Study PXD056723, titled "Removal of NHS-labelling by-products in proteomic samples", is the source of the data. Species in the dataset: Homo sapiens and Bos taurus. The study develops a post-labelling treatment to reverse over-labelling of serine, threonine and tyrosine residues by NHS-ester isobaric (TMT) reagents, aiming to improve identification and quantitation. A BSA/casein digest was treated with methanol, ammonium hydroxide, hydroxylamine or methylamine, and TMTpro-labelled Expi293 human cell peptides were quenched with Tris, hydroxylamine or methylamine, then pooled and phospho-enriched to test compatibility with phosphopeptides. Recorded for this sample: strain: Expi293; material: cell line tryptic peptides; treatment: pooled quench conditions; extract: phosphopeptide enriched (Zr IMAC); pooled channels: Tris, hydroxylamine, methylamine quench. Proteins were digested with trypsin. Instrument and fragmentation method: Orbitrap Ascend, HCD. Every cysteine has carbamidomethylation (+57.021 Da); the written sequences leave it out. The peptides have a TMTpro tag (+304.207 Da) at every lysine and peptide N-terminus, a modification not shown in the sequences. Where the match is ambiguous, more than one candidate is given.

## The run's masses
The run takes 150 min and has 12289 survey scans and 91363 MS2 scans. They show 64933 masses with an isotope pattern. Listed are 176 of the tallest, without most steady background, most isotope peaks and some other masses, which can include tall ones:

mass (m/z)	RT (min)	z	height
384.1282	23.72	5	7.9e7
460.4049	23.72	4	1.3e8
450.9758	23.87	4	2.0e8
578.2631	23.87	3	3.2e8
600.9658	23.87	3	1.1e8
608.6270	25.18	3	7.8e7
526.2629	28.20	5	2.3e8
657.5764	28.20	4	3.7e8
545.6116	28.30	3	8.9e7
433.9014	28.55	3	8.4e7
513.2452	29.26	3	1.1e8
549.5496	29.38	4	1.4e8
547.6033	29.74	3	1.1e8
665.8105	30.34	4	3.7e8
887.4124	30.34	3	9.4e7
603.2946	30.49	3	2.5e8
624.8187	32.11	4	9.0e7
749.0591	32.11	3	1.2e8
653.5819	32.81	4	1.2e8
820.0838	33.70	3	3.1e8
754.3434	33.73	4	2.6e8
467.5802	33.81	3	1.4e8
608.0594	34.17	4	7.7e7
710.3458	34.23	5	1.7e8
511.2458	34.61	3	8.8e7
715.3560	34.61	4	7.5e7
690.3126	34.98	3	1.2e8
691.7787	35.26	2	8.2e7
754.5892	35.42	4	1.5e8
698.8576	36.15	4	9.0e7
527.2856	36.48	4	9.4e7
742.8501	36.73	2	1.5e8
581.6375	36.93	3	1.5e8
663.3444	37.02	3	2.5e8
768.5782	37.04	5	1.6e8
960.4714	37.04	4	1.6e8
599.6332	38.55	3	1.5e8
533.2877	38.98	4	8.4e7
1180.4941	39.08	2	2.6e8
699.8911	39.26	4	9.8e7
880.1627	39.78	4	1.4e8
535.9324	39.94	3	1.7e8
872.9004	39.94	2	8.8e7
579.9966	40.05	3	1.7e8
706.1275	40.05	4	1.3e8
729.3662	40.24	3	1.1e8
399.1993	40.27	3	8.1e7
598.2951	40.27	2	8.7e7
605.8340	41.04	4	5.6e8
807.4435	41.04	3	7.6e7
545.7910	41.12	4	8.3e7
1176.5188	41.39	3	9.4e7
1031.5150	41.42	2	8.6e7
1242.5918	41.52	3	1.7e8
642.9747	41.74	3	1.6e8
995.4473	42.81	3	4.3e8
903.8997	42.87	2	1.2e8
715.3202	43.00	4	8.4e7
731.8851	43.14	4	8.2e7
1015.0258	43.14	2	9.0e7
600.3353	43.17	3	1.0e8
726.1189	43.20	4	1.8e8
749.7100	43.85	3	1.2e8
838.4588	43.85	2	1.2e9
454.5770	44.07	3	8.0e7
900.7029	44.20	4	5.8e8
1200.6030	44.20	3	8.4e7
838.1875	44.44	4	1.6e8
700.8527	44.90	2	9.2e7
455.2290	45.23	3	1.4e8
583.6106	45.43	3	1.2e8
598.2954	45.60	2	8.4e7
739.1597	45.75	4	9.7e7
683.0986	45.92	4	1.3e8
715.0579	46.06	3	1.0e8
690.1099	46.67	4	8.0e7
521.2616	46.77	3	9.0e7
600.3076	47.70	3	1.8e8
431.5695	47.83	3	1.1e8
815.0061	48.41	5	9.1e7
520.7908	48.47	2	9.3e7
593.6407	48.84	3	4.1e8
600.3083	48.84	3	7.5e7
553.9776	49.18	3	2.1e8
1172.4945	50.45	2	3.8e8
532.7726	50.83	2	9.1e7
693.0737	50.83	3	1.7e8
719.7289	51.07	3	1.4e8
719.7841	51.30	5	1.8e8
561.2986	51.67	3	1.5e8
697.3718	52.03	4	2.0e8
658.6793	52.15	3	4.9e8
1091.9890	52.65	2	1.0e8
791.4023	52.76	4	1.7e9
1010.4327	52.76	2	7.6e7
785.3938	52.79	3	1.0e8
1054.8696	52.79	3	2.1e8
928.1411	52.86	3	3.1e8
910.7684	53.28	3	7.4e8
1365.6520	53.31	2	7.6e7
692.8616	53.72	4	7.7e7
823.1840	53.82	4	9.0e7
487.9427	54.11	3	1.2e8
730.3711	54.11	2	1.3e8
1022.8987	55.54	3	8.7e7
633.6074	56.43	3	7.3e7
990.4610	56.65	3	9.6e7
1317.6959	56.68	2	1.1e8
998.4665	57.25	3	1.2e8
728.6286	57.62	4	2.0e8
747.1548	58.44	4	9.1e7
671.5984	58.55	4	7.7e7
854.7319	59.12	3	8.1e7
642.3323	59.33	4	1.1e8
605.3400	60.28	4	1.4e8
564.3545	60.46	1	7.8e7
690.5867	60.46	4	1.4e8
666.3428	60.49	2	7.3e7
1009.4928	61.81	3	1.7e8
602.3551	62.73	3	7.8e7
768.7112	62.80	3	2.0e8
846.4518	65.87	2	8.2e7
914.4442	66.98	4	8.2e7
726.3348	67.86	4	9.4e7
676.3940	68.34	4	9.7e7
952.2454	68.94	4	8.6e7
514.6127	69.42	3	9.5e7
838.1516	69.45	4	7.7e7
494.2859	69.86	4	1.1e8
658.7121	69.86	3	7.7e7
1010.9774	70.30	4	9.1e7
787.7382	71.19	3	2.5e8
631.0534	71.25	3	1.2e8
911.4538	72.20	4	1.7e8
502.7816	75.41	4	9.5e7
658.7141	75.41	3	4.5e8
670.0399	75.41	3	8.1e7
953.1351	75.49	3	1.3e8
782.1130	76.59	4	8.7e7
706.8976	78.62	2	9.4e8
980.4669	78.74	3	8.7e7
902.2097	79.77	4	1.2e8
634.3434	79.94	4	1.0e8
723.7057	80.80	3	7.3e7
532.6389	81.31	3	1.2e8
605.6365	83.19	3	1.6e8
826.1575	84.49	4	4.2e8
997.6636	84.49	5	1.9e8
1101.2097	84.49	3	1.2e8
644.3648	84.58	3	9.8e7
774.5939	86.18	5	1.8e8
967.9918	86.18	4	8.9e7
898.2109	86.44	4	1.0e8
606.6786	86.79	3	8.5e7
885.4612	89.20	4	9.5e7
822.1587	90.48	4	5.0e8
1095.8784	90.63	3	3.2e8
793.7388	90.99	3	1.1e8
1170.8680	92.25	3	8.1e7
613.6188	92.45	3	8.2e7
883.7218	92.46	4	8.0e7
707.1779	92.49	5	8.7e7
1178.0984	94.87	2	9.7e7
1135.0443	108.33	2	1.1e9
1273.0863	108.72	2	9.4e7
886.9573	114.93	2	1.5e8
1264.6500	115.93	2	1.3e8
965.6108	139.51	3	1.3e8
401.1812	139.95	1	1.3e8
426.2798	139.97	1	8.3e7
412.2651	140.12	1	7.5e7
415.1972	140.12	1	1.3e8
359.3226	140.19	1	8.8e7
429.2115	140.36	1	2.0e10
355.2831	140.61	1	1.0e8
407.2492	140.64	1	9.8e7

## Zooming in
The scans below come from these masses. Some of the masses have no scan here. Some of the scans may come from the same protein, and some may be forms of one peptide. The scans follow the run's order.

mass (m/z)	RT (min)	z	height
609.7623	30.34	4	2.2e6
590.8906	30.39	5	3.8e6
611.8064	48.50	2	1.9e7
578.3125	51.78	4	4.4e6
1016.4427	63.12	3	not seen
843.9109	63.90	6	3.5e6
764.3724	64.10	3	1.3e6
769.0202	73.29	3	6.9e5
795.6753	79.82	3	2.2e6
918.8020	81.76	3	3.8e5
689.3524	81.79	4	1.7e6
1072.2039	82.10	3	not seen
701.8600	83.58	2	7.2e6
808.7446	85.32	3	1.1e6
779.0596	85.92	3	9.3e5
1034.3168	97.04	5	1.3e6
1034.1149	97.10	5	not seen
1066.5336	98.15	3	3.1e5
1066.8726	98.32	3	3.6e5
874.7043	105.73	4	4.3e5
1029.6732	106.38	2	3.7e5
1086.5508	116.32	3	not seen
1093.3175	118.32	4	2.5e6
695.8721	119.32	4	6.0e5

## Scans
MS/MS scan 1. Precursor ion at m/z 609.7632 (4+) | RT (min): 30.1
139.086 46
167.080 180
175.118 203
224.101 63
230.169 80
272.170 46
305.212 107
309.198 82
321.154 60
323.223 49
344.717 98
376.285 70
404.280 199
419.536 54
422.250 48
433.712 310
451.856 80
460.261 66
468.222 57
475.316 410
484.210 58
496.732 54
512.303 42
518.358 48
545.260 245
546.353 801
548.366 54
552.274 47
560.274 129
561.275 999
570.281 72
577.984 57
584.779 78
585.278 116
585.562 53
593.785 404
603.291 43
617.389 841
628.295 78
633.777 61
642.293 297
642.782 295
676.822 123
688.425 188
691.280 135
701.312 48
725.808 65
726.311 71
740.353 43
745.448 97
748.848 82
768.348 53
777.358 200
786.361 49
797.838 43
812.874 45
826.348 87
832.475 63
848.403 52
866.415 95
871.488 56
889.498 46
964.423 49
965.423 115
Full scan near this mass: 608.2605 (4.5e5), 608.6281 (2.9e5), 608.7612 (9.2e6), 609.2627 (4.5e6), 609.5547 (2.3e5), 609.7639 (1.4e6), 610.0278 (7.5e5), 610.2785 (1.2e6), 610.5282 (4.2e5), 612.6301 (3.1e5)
Peak identities: y1 (175.118), y3 (460.261), y7 (871.488), b1 (404.280), y13-H3PO4 2+ (797.838), y14-H3PO4 2+ (826.348), a1 (376.285), precursor-H3PO4 4+ (585.278), tag ion (305.212)
First choice: VPGEGAS[+79.9663]WDS[+79.9663]DRASPERR
Confidence: 35%
From: Protein PBMUCL2 (HCG22, E2RYF7), if the peptide is right

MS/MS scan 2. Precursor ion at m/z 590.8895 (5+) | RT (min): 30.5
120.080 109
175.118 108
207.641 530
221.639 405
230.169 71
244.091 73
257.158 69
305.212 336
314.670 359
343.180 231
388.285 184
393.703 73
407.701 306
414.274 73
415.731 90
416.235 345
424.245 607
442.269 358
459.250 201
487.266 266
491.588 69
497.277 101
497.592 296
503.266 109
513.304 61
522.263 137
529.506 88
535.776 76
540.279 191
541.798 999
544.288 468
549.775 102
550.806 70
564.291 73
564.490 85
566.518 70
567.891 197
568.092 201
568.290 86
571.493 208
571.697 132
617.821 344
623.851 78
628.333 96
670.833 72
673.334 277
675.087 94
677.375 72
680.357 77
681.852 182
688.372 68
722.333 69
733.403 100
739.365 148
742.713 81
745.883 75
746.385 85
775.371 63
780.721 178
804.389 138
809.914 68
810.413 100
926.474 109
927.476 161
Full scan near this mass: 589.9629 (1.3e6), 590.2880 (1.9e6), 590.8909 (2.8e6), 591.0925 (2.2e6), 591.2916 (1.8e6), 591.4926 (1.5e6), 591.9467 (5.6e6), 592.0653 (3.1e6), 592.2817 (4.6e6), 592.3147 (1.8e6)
Peak identities: y1 (175.118), y4 (497.277), y7 2+ (424.245), b1 (442.269), b1 2+ (221.639), b2 (513.304), b2 2+ (257.158), b3 (628.333), b3 2+ (314.670), b4 2+ (343.180), b5 2+ (407.701), b6 2+ (623.851), b6 3+ (416.235), b7 2+ (688.372), b7 3+ (459.250), b8 2+ (745.883), b8 3+ (497.592), b9 2+ (809.914), b9 3+ (540.279), y6-NH3 (733.403), y7-NH3 2+ (415.731), y9-H3PO4 2+ (487.266), y10-H3PO4 2+ (544.288), y11-H3PO4 2+ (617.821), y12-H3PO4 2+ (681.852), y13-H3PO4 2+ (739.365), a1 (414.274), int(DQ) (244.091), int(KED) (677.375), imm F (120.080), tag ion (305.212), b8 2+ iso1 (746.385), b9 2+ iso1 (810.413)
First choice: HADGEKEDQFNGS[+79.9663]PPRPQPR
Confidence: 99%
From: Protein virilizer homolog (VIRMA, Q69YN4)

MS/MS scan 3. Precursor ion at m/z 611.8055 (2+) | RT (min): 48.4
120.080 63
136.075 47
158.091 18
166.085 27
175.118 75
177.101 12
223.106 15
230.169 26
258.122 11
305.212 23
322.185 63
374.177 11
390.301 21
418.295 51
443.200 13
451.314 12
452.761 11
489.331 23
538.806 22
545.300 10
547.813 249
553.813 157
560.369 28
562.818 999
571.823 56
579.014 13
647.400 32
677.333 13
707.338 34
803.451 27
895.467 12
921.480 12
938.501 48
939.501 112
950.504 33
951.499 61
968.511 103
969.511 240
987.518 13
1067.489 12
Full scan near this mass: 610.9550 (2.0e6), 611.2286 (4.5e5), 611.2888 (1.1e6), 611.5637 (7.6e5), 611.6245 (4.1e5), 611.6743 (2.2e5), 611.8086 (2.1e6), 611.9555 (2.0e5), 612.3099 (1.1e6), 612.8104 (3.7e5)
Peak identities: y1 (175.118), y2 (322.185), b1 (418.295), b2 (489.331), b3 (560.369), b4 (647.400), y1-NH3 (158.091), y7-H3PO4 (707.338), b6-H3PO4 (803.451), a1 (390.301), precursor-H3PO4 2+ (562.818), imm F (120.080), tag ion (305.212)
First choice: IAASSS[+79.9663]FR
Confidence: 55%
Close rivals: IAASS[+79.9663]SFR, 40%
Too few site-determining ions to place the modification firmly.
From: Endophilin-A2 (SH3GL1, Q99961)

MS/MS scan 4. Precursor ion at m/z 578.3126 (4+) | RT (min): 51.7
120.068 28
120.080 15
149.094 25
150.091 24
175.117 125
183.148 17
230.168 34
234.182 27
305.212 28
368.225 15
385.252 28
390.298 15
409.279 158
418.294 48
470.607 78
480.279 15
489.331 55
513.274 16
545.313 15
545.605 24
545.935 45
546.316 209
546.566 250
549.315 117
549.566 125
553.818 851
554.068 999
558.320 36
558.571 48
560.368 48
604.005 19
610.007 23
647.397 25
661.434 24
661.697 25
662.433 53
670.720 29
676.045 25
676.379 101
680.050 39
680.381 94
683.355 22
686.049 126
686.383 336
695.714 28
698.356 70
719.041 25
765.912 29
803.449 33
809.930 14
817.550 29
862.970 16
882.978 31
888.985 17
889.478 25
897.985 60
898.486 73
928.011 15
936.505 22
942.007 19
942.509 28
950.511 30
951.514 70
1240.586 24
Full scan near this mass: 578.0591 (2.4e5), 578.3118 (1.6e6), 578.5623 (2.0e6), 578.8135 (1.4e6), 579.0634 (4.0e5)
Peak identities: y1 (175.117), y3 (385.252), y4 (817.550), y4 2+ (409.279), y7 2+ (553.818), y9 3+ (470.607), b1 (418.294), b2 (489.331), b3 (560.368), b4 (647.397), y3-NH3 (368.225), y7-NH3 2+ (545.313), y14-H3PO4 2+ (897.985), b6-H3PO4 (803.449), b7-H3PO4 (950.511), b11-H3PO4 2+ (698.356), a1 (390.298), imm F (120.080), tag ion (305.212), y14-H3PO4 2+ iso1 (898.486)
First choice: IAASS[+79.9663]SFRSSDKPIR
Confidence: 40%
Close rivals: IAASSS[+79.9663]FRSSDKPIR, 35%; IAASSSFRS[+79.9663]SDKPIR, 10%; IAASSSFRSS[+79.9663]DKPIR, 5%
Too few site-determining ions to place the modification firmly.
From: Endophilin-A2 (SH3GL1, Q99961)

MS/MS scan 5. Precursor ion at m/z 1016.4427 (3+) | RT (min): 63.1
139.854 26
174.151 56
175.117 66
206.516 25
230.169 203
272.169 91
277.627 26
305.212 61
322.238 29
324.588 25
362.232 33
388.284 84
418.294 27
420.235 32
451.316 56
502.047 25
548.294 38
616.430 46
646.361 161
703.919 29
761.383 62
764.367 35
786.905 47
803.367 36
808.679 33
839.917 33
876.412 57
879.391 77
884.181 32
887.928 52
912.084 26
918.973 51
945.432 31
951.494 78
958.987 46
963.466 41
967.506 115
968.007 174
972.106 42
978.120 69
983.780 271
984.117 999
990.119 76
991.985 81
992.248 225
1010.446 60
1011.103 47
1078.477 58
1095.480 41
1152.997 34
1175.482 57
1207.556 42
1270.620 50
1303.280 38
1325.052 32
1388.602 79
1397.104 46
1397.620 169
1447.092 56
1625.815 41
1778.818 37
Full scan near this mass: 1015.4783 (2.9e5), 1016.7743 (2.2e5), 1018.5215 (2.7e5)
Peak identities: y1 (175.117), y2 (272.169), y5 (646.361), y6 (761.383), y7 (876.412), b2 (548.294), b4 (764.367), b5 (879.391), b8 2+ (786.905), b10 2+ (887.928), y10-H3PO4 (1175.482), precursor-H3PO4 3+ (983.780), precursor-H2O 3+ (1010.446), tag ion (305.212)
First choice: NESEDNKFSDDS[+79.9663]DDDFVQPR
Confidence: 85%
Close rivals: NESEDNKFS[+79.9663]DDSDDDFVQPR, 15%
Too few site-determining ions to place the modification firmly.
From: Transcription intermediary factor 1-alpha (TRIM24, O15164)

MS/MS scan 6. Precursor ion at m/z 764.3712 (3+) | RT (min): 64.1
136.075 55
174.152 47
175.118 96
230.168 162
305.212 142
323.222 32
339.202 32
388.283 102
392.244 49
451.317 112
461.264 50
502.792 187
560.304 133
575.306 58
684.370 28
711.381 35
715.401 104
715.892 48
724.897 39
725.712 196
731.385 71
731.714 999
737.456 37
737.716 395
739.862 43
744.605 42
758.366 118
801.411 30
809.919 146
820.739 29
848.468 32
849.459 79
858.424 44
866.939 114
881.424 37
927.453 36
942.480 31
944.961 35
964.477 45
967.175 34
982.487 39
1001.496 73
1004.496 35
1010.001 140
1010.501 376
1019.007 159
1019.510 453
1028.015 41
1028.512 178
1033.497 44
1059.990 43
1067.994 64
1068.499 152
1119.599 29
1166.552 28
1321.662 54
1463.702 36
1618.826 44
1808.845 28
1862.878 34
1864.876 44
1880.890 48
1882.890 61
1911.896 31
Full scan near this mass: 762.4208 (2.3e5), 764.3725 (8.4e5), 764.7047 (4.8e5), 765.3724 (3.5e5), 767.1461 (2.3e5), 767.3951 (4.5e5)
Peak identities: y1 (451.317), y5 2+ (502.792), y6 (1119.599), y6 2+ (560.304), y8 (1321.662), y11 (1618.826), y11 2+ (809.919), y12 2+ (866.939), b1 (392.244), y3-NH3 (737.456), y11-NH3 2+ (801.411), y12-NH3 2+ (858.424), b2-H3PO4 (461.264), b3-H3PO4 (575.306), precursor-H3PO4 3+ (731.714), precursor-H2O 3+ (758.366), imm Y (136.075), tag ion (305.212)
First choice: SS[+79.9663]NPSISDDSYFRK
Confidence: 98%
From: SURP and G-patch domain-containing protein 2 (SUGP2, Q8IX01)

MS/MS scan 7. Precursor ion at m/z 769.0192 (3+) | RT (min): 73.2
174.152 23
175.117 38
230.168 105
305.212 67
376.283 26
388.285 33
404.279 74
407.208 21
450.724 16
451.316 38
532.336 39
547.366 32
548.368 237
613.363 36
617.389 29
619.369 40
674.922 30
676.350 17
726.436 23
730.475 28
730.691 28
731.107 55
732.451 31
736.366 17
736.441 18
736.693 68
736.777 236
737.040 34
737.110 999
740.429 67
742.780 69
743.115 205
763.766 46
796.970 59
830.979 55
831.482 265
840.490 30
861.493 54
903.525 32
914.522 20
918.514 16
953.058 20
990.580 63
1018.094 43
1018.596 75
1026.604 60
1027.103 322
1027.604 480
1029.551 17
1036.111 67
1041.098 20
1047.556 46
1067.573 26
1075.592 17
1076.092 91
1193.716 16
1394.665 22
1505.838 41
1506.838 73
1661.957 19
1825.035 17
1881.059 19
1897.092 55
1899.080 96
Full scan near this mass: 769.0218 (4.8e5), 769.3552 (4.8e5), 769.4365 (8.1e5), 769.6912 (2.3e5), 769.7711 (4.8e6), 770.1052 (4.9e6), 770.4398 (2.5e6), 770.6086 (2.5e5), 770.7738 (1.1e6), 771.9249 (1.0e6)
Peak identities: y1 (175.117), y5 (613.363), y6 (726.436), y8 (914.522), y9 (1029.551), y12 (1394.665), b4-H3PO4 (676.350), b5-H3PO4 2+ (407.208), b6-H3PO4 2+ (450.724), precursor-H3PO4 3+ (736.366), tag ion (305.212)
First choice: S[+79.9663]QSSHSYDDSTLPLIDR
Confidence: 35%
Close rivals: SQSS[+79.9663]HSYDDSTLPLIDR, 30%; SQS[+79.9663]SHSYDDSTLPLIDR, 20%
Too few site-determining ions to place the modification firmly.
From: Catenin delta-1 (CTNND1, O60716)

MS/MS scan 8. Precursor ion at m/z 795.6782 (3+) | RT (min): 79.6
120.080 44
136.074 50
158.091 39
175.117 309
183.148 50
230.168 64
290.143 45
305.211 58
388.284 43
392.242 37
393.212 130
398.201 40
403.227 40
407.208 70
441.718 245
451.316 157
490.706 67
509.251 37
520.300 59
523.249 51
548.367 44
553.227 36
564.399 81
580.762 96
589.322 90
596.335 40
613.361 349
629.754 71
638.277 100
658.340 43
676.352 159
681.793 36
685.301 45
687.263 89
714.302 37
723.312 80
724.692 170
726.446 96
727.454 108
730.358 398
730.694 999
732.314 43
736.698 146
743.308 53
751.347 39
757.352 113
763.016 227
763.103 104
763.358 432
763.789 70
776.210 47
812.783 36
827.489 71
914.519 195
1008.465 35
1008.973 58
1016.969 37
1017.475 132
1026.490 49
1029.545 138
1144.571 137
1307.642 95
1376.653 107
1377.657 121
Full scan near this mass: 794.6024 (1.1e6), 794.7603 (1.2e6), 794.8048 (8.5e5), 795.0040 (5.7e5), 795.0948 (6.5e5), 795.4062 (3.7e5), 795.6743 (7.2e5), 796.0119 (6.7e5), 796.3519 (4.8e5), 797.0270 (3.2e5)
Peak identities: y1 (175.117), y2 (290.143), y3 (403.227), y5 (613.361), y6 (726.446), y7 (827.489), y8 (914.519), y9 (1029.545), y10 (1144.571), y11 (1307.642), b1 (392.242), b2 (520.300), y1-NH3 (158.091), y5-NH3 (596.335), y12-H3PO4 (1376.653), y13-H3PO4 2+ (757.352), b3-H3PO4 (589.322), b4-H3PO4 (676.352), b5-H3PO4 2+ (407.208), b6-H3PO4 2+ (490.706), b8-H3PO4 2+ (629.754), b9-H3PO4 2+ (687.263), precursor-H3PO4 3+ (763.016), imm Y (136.074), tag ion (305.211), y12-H3PO4 iso1 (1377.657)
First choice: SQS[+79.9663]SHS[+79.9663]YDDSTLPLIDR
Confidence: 75%
Close rivals: SQSS[+79.9663]HS[+79.9663]YDDSTLPLIDR, 25%
Too few site-determining ions to place the modification firmly.
From: Catenin delta-1 (CTNND1, O60716)

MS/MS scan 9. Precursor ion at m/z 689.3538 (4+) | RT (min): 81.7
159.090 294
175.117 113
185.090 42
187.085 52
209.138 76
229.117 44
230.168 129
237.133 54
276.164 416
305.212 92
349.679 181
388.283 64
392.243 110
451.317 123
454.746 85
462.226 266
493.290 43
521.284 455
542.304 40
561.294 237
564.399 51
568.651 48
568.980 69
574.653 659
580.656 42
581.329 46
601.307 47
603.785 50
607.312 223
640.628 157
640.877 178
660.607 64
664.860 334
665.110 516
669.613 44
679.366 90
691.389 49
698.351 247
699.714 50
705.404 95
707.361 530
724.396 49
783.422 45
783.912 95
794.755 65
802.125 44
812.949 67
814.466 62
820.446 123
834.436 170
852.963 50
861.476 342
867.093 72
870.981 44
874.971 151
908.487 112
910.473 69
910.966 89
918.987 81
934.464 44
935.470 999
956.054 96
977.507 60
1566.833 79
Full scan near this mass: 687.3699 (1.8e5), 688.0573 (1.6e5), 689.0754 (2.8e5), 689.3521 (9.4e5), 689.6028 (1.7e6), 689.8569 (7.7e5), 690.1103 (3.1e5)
Peak identities: y1 (175.117), y2 (276.164), y4 (462.226), y5 (561.294), y6 (698.351), y6 2+ (349.679), y8 (908.487), y8 2+ (454.746), y13 2+ (910.473), y13 3+ (607.312), b1 (392.243), b2 (521.284), b3 (707.361), b4 (820.446), b5 (935.470), y9-H3PO4 (977.507), y10-H3PO4 2+ (705.404), y12-H3PO4 2+ (812.949), y13-H3PO4 2+ (861.476), y14-H3PO4 2+ (918.987), b10-H3PO4 2+ (874.971), a2 (493.290), a3 (679.366), precursor-H3PO4 4+ (664.860), int(PS) (185.090), int(HV-CO) (209.138), int(LD) (229.117), int(HV) (237.133), imm W (159.090), tag ion (305.212), precursor-H3PO4 4+ iso1 (665.110)
First choice: SEWLDPSQKS[+79.9663]PLHVGETR
Confidence: 98%
From: Transcription intermediary factor 1-alpha (TRIM24, O15164)

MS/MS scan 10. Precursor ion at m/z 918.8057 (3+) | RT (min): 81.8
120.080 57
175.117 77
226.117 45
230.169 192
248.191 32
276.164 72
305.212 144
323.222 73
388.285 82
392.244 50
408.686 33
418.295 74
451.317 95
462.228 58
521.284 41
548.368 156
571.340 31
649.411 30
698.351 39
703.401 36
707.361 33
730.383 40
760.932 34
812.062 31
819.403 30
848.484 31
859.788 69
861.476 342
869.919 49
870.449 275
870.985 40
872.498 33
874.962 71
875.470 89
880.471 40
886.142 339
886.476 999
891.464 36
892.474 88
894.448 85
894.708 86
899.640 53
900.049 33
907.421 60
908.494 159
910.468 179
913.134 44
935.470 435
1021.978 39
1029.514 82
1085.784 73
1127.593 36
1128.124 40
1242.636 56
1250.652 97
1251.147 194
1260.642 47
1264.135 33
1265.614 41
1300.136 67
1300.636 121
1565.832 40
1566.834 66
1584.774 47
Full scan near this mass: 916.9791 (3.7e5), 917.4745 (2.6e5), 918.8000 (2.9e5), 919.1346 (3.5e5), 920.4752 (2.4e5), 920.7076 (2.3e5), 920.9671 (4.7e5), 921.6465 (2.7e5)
The same neutral mass as scan 9, in a different charge state and at about the same time. Recurring here: scan 9's b3, b5, y1, y2, y4, y6, y8 and y13 2+.
Peak identities: y1 (175.117), y2 (276.164), y4 (462.228), y6 (698.351), y8 (908.494), y13 2+ (910.468), b1 (392.244), b2 (521.284), b3 (707.361), b5 (935.470), y8-NH3 (891.464), y13-H3PO4 2+ (861.476), b10-H3PO4 2+ (874.962), precursor-H3PO4 3+ (886.142), tag ion (305.212), b10-H3PO4 2+ iso1 (875.470), precursor-H3PO4 3+ iso1 (886.476)
First choice: SEWLDPSQKS[+79.9663]PLHVGETR
Confidence: 85%
Close rivals: SEWLDPS[+79.9663]QKSPLHVGETR, 15%
Too few site-determining ions to place the modification firmly.
From: Transcription intermediary factor 1-alpha (TRIM24, O15164)

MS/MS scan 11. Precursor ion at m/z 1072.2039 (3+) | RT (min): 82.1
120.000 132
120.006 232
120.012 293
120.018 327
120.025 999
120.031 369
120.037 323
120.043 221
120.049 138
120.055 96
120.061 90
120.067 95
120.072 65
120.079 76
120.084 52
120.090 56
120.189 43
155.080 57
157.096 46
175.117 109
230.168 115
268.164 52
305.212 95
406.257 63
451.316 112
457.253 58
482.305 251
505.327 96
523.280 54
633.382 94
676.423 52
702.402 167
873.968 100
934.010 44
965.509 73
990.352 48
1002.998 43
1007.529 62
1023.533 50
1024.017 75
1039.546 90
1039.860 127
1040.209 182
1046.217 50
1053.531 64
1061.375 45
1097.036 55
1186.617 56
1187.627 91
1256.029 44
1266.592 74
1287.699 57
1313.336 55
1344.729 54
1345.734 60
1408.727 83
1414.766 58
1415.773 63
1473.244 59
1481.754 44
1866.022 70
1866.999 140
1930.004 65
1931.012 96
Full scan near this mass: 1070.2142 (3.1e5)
Peak identities: y1 (175.117), y4 (482.305), y9 (1053.531), y19 (1930.004), y19 2+ (965.509), b1 (406.257), b2 (505.327), b3 (633.382), y14-CH4SO (1414.766), b4-H3PO4 (702.402), b9-H3PO4 (1186.617), b9-H2O (1266.592), tag ion (305.212), b9-H3PO4 iso1 (1187.627), y14-CH4SO iso1 (1415.773), y19 iso1 (1931.012)
First choice: TVQS[+79.9663]PNSSVPSPGLAGPVTM[+15.9949]TSVHPPIR isolated at M+1
Confidence: 85%
From: Transcription intermediary factor 1-alpha (TRIM24, O15164)

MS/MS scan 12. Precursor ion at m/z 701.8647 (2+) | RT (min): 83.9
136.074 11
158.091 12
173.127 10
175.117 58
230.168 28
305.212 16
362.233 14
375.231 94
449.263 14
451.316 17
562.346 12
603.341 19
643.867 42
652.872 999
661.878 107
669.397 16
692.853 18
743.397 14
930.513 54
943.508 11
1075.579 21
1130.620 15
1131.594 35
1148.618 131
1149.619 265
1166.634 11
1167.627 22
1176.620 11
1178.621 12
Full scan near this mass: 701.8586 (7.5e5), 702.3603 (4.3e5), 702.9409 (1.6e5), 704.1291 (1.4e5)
Peak identities: y1 (175.117), y3 (375.231), y5 (603.341), b1 (362.233), b2 (449.263), b3 (562.346), y1-NH3 (158.091), y7-H3PO4 (743.397), y9-H3PO4 (943.508), b7-H3PO4 (930.513), b9-H3PO4 (1130.620), precursor-H3PO4 2+ (652.872), precursor-H2O 2+ (692.853), tag ion (305.212)
First choice: GSLAS[+79.9663]LDSLR
Confidence: 99%
From: Catenin delta-1 (CTNND1, O60716)

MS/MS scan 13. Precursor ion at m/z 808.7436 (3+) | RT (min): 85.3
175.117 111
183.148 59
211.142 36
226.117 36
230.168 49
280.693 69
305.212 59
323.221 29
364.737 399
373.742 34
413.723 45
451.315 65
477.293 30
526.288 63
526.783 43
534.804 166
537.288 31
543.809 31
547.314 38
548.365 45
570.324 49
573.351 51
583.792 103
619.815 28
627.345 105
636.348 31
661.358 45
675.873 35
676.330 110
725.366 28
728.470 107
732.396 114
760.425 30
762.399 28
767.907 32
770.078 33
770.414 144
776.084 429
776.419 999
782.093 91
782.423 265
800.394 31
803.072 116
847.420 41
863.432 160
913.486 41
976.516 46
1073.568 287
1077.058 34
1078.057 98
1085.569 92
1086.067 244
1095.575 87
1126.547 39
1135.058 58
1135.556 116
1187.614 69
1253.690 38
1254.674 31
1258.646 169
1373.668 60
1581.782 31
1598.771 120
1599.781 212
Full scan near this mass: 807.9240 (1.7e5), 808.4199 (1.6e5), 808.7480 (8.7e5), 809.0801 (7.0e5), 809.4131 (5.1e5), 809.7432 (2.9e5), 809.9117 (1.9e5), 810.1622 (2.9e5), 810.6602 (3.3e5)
Peak identities: y1 (175.117), y5 (547.314), y6 (661.358), y7 (732.396), y8 (863.432), y9 (976.516), y10 (1073.568), y10 2+ (537.288), y11 (1187.614), y12 (1258.646), y13 (1373.668), y15 (1598.771), b2 2+ (280.693), b4 2+ (413.723), b7 2+ (583.792), b9 2+ (676.330), b4-H3PO4 (728.470), b4-H3PO4 2+ (364.737), b6-H3PO4 2+ (477.293), b7-H3PO4 2+ (534.804), b8-H3PO4 2+ (570.324), b9-H3PO4 (1253.690), b9-H3PO4 2+ (627.345), b10-H3PO4 2+ (675.873), precursor-H3PO4 3+ (776.084), precursor-NH3 3+ (803.072), int(PL-CO) (183.148), int(PL) (211.142), int(PQ) (226.117), tag ion (305.212), precursor-H3PO4 3+ iso1 (776.419), y15 iso1 (1599.781)
First choice: VRVS[+79.9663]PQDANPLMANGTLTR
Confidence: 99%
From: Catenin delta-1 (CTNND1, O60716)

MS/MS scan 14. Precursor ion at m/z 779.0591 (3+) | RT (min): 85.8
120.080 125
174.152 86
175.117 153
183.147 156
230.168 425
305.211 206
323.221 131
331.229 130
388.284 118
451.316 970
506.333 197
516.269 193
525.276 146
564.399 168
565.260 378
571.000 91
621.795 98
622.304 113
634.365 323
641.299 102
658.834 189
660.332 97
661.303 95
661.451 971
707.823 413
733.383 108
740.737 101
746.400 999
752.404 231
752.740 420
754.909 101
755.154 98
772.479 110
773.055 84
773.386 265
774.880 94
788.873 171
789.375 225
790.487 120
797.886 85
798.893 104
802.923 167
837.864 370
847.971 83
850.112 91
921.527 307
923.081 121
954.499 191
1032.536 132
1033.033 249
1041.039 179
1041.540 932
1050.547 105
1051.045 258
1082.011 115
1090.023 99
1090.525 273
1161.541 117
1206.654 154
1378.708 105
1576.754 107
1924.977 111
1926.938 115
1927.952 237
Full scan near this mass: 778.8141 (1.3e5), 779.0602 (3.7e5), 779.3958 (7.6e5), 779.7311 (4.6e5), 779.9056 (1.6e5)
Peak identities: y1 (451.316), y2 (564.399), y3 (661.451), y3 2+ (331.229), y4 (790.487), y5 (921.527), y8 (1206.654), y10 (1378.708), b3 (634.365), b7 2+ (565.260), b8 2+ (621.795), b10 2+ (707.823), b12 2+ (837.864), y4-H2O (772.479), b7-H3PO4 2+ (516.269), b9-H2O 2+ (641.299), b10-H3PO4 2+ (658.834), b12-H3PO4 (1576.754), b12-H3PO4 2+ (788.873), precursor-H3PO4 3+ (746.400), precursor-H2O 3+ (773.055), precursor-NH3 3+ (773.386), tag ion (305.211), b12-H3PO4 2+ iso1 (789.375)
First choice: TLDRS[+79.9663]GDLGDMEPLK
Confidence: 98%
From: Catenin delta-1 (CTNND1, O60716)

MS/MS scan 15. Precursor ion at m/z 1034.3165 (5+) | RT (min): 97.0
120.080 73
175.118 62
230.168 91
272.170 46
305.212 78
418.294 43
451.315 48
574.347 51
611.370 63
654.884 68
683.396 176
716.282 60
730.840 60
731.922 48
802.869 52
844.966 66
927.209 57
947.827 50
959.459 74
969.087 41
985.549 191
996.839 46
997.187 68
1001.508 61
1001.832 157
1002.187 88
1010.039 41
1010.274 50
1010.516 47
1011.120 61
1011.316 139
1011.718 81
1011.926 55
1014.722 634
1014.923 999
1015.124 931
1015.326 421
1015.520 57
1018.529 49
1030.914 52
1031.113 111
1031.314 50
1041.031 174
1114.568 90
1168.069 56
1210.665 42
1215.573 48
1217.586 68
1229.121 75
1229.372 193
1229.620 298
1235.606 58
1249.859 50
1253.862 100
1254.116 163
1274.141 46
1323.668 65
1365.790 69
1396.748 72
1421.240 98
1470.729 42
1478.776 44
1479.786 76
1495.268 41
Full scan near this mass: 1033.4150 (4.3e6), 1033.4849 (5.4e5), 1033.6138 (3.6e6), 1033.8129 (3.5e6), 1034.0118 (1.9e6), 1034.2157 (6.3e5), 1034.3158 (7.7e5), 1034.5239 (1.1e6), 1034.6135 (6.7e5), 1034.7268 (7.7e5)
Peak identities: y1 (175.118), y2 (272.170), y8 (959.459), y12 2+ (730.840), b1 (418.294), b5 2+ (611.370), b6 2+ (654.884), b7 (1365.790), b7 2+ (683.396), b8 2+ (731.922), b10 2+ (844.966), b13 2+ (1041.031), b14 2+ (1114.568), y18-H3PO4 2+ (1217.586), y19-H3PO4 2+ (1274.141), y20-H3PO4 2+ (1323.668), y23-H3PO4 2+ (1495.268), precursor-H3PO4 5+ (1014.722), precursor-NH3 5+ (1030.914), int(PPENYD) (716.282), imm F (120.080), tag ion (305.212), precursor-H3PO4 5+ iso1 (1014.923), precursor-H3PO4 5+ iso2 (1015.124), precursor-H3PO4 5+ iso3 (1015.326), precursor-NH3 5+ iso1 (1031.113), precursor-NH3 5+ iso2 (1031.314)
First choice: IKQENSGPPENYDFPVVIVKQ[+0.9840]ES[+79.9663]DEESRPQNANYPR
Confidence: 40%
Close rivals: IKQENSGPPENYDFPVVIVKQES[+79.9663]DEESRPQNANYPR isolated at M+1, 40%
The extra dalton could be deamidation or an isotope peak.
From: Transcription intermediary factor 1-alpha (TRIM24, O15164), if the peptide is right

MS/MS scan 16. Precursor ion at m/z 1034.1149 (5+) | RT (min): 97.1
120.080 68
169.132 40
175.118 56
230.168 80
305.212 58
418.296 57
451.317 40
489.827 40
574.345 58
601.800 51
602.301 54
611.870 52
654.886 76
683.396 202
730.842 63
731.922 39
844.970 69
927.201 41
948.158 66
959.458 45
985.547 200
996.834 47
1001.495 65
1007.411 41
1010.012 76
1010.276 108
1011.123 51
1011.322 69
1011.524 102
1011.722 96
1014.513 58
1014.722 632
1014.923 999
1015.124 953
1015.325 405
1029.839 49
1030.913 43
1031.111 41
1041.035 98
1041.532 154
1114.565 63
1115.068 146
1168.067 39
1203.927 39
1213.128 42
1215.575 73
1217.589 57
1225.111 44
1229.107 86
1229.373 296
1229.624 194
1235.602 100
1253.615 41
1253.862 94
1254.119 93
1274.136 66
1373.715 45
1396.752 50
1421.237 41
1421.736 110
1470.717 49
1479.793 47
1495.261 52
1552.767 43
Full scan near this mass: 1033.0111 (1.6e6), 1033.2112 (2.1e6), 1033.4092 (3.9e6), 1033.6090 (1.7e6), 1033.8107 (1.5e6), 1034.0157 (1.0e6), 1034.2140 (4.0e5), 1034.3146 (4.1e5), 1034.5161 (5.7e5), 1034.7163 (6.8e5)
Peak identities: y1 (175.118), y8 (959.458), y10 2+ (601.800), y12 2+ (730.842), b1 (418.296), b3 2+ (489.827), b6 2+ (654.886), b7 2+ (683.396), b8 2+ (731.922), b10 2+ (844.970), b13 2+ (1041.035), b14 2+ (1114.565), y22-H3PO4 2+ (1421.237), precursor-H3PO4 5+ (1014.513), imm F (120.080), tag ion (305.212), y10 2+ iso1 (602.301), b13 2+ iso1 (1041.532), b14 2+ iso1 (1115.068), y22-H3PO4 2+ iso1 (1421.736)
First choice: IKQENSGPPENYDFPVVIVKQES[+79.9663]DEESRPQNANYPR
Confidence: 75%
Close rivals: IKQENSGPPENY[+79.9663]DFPVVIVKQESDEESRPQNANYPR, 10%
Too few site-determining ions to place the modification firmly.
From: Transcription intermediary factor 1-alpha (TRIM24, O15164)

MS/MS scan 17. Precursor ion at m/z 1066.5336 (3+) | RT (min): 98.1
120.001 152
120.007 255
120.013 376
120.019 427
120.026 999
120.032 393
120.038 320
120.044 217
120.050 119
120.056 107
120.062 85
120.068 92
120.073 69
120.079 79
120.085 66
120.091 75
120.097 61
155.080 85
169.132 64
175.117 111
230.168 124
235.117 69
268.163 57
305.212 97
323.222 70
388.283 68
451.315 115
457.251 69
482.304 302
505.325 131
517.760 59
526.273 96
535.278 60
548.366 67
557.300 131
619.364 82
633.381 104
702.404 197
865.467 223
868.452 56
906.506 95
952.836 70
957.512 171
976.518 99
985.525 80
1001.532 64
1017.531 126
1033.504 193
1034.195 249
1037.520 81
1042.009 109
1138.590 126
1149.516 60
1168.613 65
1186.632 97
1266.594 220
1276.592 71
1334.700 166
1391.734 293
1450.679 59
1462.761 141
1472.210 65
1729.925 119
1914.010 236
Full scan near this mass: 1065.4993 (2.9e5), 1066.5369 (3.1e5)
Peak identities: y1 (175.117), y4 (482.304), y5 (619.364), y8 (906.506), y10 (1138.590), y12 (1334.700), y13 (1391.734), y14 (1462.761), y17 (1729.925), y17 2+ (865.467), y19 (1914.010), y19 2+ (957.512), b2 (505.325), b3 (633.381), b4-H3PO4 (702.404), b9-H3PO4 (1186.632), b9-H2O (1266.594), b11-H2O (1450.679), int(PGL) (268.163), tag ion (305.212)
First choice: TVQS[+79.9663]PNSSVPSPGLAGPVTMTSVHPPIR
Confidence: 90%
From: Transcription intermediary factor 1-alpha (TRIM24, O15164)

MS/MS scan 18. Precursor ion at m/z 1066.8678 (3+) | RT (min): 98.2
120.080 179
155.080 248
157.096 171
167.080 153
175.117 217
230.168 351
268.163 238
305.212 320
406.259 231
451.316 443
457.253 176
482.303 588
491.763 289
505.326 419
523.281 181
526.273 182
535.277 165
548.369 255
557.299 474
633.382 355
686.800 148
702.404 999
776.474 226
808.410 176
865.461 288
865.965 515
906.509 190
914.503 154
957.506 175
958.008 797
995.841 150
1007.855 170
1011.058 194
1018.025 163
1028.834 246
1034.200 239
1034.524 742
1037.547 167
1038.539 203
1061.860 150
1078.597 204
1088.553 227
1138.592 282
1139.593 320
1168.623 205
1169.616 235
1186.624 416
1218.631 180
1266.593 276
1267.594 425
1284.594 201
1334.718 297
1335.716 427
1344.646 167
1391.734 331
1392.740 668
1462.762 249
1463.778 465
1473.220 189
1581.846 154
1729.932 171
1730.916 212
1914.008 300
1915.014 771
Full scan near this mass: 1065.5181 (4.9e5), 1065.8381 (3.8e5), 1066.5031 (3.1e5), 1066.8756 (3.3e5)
Peak identities: y1 (175.117), y4 (482.303), y8 (906.509), y9 (1037.547), y10 (1138.592), y12 (1334.718), y13 (1391.734), y14 (1462.762), y17 (1729.932), y17 2+ (865.461), y19 (1914.008), y19 2+ (957.506), b1 (406.259), b2 (505.326), b3 (633.382), b9 (1284.594), b4-H3PO4 (702.404), b9-H3PO4 (1186.624), b9-H2O (1266.593), int(PGL) (268.163), int(PSPGLA) (523.281), tag ion (305.212), y17 2+ iso1 (865.965), y19 2+ iso1 (958.008), y10 iso1 (1139.593), b9-H2O iso1 (1267.594), y12 iso1 (1335.716), y13 iso1 (1392.740), y14 iso1 (1463.778), y19 iso1 (1915.014)
First choice: TVQS[+79.9663]PNSSVPSPGLAGPVTMTSVHPPIR isolated at M+1
Confidence: 95%
From: Transcription intermediary factor 1-alpha (TRIM24, O15164)

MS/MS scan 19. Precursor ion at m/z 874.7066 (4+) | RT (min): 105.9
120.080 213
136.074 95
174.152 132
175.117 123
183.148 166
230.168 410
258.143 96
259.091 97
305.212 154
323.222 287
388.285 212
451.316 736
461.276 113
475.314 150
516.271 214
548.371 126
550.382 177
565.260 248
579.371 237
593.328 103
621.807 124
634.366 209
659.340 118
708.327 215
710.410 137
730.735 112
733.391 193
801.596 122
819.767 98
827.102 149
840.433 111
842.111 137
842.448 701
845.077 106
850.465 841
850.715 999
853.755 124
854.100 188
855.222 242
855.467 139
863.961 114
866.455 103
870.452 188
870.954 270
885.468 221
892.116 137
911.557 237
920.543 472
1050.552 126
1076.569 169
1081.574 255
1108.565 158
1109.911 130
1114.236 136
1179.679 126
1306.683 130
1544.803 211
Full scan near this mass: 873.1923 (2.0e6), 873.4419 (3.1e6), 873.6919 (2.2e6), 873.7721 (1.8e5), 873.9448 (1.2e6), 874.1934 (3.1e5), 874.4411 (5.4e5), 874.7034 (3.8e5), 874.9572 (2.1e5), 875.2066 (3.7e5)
Against scan 14, the neutral mass is about 1160.64 Da heavier. Shared peaks include scan 14's b3, b7 2+, b8 2+ and y1. Moved by the same mass, divided by the ion's charge: that scan's y3 2+ to 911.557 (y11 2+ here).
Peak identities: y1 (451.316), y2 (579.371), y3 (710.410), y5 (920.543), y8 (1179.679), y11 2+ (911.557), b3 (634.366), b7 2+ (565.260), b8 2+ (621.807), b7-H3PO4 2+ (516.271), precursor-NH3 4+ (870.452), tag ion (305.212)
First choice: TLDRS[+79.9663]GDLGDMEPLKGTTPLMQK
Confidence: 90%
From: a variant or close relative of Catenin delta-1 (CTNND1, O60716)

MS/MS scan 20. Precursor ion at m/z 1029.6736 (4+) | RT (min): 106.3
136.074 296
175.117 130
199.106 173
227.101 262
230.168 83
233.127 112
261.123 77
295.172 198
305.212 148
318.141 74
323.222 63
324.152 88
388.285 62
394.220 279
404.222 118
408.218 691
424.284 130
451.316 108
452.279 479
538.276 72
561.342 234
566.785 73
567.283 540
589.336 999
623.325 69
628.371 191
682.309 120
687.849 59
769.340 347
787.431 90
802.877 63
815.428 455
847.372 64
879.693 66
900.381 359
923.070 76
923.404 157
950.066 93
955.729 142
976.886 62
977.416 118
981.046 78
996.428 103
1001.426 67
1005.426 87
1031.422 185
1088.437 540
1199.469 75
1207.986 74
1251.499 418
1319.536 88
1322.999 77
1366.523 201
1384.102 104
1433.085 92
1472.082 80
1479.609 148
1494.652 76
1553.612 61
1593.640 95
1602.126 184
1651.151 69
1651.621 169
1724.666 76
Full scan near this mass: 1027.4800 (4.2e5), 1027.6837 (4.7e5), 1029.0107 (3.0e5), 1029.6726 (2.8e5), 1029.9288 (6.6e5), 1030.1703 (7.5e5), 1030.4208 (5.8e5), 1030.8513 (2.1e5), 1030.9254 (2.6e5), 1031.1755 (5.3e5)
Peak identities: y1 (175.117), y4 (404.222), y5 (567.283), y6 (682.309), y7 (769.340), y8 (900.381), y9 (1031.422), y10 (1088.437), y11 (1251.499), y12 (1366.523), y13 (1479.609), b1 (452.279), b2 (589.336), b2 2+ (295.172), b4 (815.428), b4 2+ (408.218), b6 2+ (538.276), b7 2+ (566.785), b8 2+ (623.325), b9 2+ (687.849), b11 2+ (802.877), b19 3+ (879.693), b21 2+ (1433.085), b21 3+ (955.729), y26-H3PO4 2+ (1472.082), y27-H3PO4 2+ (1553.612), y28-H3PO4 2+ (1602.126), b21-H3PO4 2+ (1384.102), a1 (424.284), a2 (561.342), a4 (787.431), int(PE-CO) (199.106), int(PE) (227.101), int(PY-CO) (233.127), int(PY) (261.123), int(PYG) (318.141), int(PEP) (324.152), imm Y (136.074), tag ion (305.212)
First choice: FHPEPYGLEDDQRS[+79.9663]MGYDDLDYGMMSDYGTAR
Confidence: 98%
From: Catenin delta-1 (CTNND1, O60716)

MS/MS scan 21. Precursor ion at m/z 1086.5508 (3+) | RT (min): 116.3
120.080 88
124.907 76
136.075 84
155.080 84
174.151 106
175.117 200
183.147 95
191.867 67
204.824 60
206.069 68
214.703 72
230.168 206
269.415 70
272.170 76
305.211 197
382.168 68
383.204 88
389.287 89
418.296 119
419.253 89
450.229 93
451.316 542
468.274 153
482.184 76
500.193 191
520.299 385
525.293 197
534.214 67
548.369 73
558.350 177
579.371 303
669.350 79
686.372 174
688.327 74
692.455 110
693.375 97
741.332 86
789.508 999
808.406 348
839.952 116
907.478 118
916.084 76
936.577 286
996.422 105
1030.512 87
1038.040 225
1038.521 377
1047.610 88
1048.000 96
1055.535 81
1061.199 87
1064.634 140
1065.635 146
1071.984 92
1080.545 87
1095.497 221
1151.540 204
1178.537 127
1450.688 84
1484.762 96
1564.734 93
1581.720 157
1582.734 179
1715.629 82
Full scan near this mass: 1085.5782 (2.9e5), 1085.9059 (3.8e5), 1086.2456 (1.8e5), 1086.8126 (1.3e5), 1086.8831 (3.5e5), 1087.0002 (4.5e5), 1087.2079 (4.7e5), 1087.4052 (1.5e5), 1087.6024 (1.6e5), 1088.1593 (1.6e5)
Peak identities: y1 (451.316), y2 (579.371), y3 (692.455), y4 (789.508), y5 (936.577), y6 (1064.634), b1 (419.253), b2 (520.299), b6 (996.422), b7 (1095.497), b12 (1581.720), y6-NH3 (1047.610), b4-H3PO4 (686.372), b8-H2O (1178.537), precursor-H2O 3+ (1080.545), int(PG) (155.080), int(PGTED) (500.193), imm F (120.080), tag ion (305.211), y6 iso1 (1065.635), b12 iso1 (1582.734)
First choice: NTPS[+79.9663]PDVTLGTNPGTEDIQFPIQK
Confidence: 98%
From: SURP and G-patch domain-containing protein 2 (SUGP2, Q8IX01)

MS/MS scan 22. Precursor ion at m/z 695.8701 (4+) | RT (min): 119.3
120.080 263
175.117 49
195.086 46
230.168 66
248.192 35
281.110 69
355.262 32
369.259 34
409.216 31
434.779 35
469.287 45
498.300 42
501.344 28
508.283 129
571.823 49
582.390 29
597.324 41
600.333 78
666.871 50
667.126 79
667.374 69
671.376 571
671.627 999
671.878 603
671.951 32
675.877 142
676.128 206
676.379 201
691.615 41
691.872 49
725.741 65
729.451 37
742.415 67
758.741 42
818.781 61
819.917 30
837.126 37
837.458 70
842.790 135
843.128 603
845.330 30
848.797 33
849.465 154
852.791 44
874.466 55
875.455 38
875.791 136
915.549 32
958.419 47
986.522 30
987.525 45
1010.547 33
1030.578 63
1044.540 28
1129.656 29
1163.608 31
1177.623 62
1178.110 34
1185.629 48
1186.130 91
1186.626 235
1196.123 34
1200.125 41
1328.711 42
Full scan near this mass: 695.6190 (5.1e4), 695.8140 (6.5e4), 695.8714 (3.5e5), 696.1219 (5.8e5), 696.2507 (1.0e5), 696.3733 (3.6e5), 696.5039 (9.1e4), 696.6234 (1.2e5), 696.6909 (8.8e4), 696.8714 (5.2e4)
Peak identities: y1 (175.117), y3 (409.216), y4 (508.283), y7 2+ (571.823), y10 2+ (742.415), b1 2+ (369.259), b2 2+ (434.779), b8 2+ (819.917), b12 2+ (1186.626), b3-H3PO4 2+ (469.287), b5-H3PO4 2+ (600.333), b12-H2O 2+ (1177.623), b12-NH3 2+ (1178.110), precursor-H3PO4 4+ (671.376), precursor-NH3 4+ (691.615), imm F (120.080), precursor-H3PO4 4+ iso1 (671.627), precursor-H3PO4 4+ iso2 (671.878), precursor-NH3 4+ iso1 (691.872)
First choice: KMS[+79.9663]FDIIDKSDVFSR
Confidence: 99%
From: SURP and G-patch domain-containing protein 2 (SUGP2, Q8IX01)

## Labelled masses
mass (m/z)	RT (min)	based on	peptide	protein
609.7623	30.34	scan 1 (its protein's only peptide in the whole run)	VPGEGAS[+79.9663]WDS[+79.9663]DRASPERR (only a guess)	HCG22, if the peptide is right (rests on one peptide)
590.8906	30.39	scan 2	HADGEKEDQFNGS[+79.9663]PPRPQPR	VIRMA
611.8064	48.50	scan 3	IAASSS[+79.9663]FR (site uncertain)	SH3GL1
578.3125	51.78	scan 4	IAASS[+79.9663]SFRSSDKPIR (site uncertain)	SH3GL1
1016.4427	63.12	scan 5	NESEDNKFSDDS[+79.9663]DDDFVQPR (site uncertain)	TRIM24
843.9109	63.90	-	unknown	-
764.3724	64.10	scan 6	SS[+79.9663]NPSISDDSYFRK	SUGP2
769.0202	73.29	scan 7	S[+79.9663]QSSHSYDDSTLPLIDR (site uncertain)	CTNND1
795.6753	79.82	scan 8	SQS[+79.9663]SHS[+79.9663]YDDSTLPLIDR (site uncertain)	CTNND1
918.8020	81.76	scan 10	SEWLDPSQKS[+79.9663]PLHVGETR (site uncertain)	TRIM24
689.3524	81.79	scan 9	SEWLDPSQKS[+79.9663]PLHVGETR	TRIM24
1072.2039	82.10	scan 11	TVQS[+79.9663]PNSSVPSPGLAGPVTM[+15.9949]TSVHPPIR isolated at M+1	TRIM24
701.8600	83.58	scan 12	GSLAS[+79.9663]LDSLR	CTNND1
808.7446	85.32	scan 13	VRVS[+79.9663]PQDANPLMANGTLTR	CTNND1
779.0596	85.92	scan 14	TLDRS[+79.9663]GDLGDMEPLK	CTNND1
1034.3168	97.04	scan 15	IKQENSGPPENYDFPVVIVKQ[+0.9840]ES[+79.9663]DEESRPQNANYPR (only a guess)	TRIM24, if the peptide is right
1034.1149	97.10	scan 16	IKQENSGPPENYDFPVVIVKQES[+79.9663]DEESRPQNANYPR (site uncertain)	TRIM24
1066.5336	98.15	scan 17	TVQS[+79.9663]PNSSVPSPGLAGPVTMTSVHPPIR	TRIM24
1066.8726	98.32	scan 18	TVQS[+79.9663]PNSSVPSPGLAGPVTMTSVHPPIR isolated at M+1	TRIM24
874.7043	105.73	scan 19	TLDRS[+79.9663]GDLGDMEPLKGTTPLMQK	a variant or close relative of CTNND1
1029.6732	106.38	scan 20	FHPEPYGLEDDQRS[+79.9663]MGYDDLDYGMMSDYGTAR	CTNND1
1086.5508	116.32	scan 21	NTPS[+79.9663]PDVTLGTNPGTEDIQFPIQK	SUGP2
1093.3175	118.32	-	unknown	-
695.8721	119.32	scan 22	KMS[+79.9663]FDIIDKSDVFSR	SUGP2

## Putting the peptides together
- Scans 3 and 4: 2 peptides of Endophilin-A2 (SH3GL1, Q99961). These scans cover residues 283-297 of its 368 residues.
- Scans 5, 9, 10, 11, 16, 17 and 18: 4 peptides of Transcription intermediary factor 1-alpha (TRIM24, O15164). These scans cover residues 657-684, 722-757, 802-819 and 1017-1036 of its 1050 residues. Scan 15 may belong here too.
- Scans 6, 21 and 22: 3 peptides of SURP and G-patch domain-containing protein 2 (SUGP2, Q8IX01). These scans cover residues 92-105, 274-297 and 313-327 of its 1082 residues.
- Scans 7, 8, 12, 13, 14, 19 and 20: 6 peptides of Catenin delta-1 (CTNND1, O60716) or of its close relatives.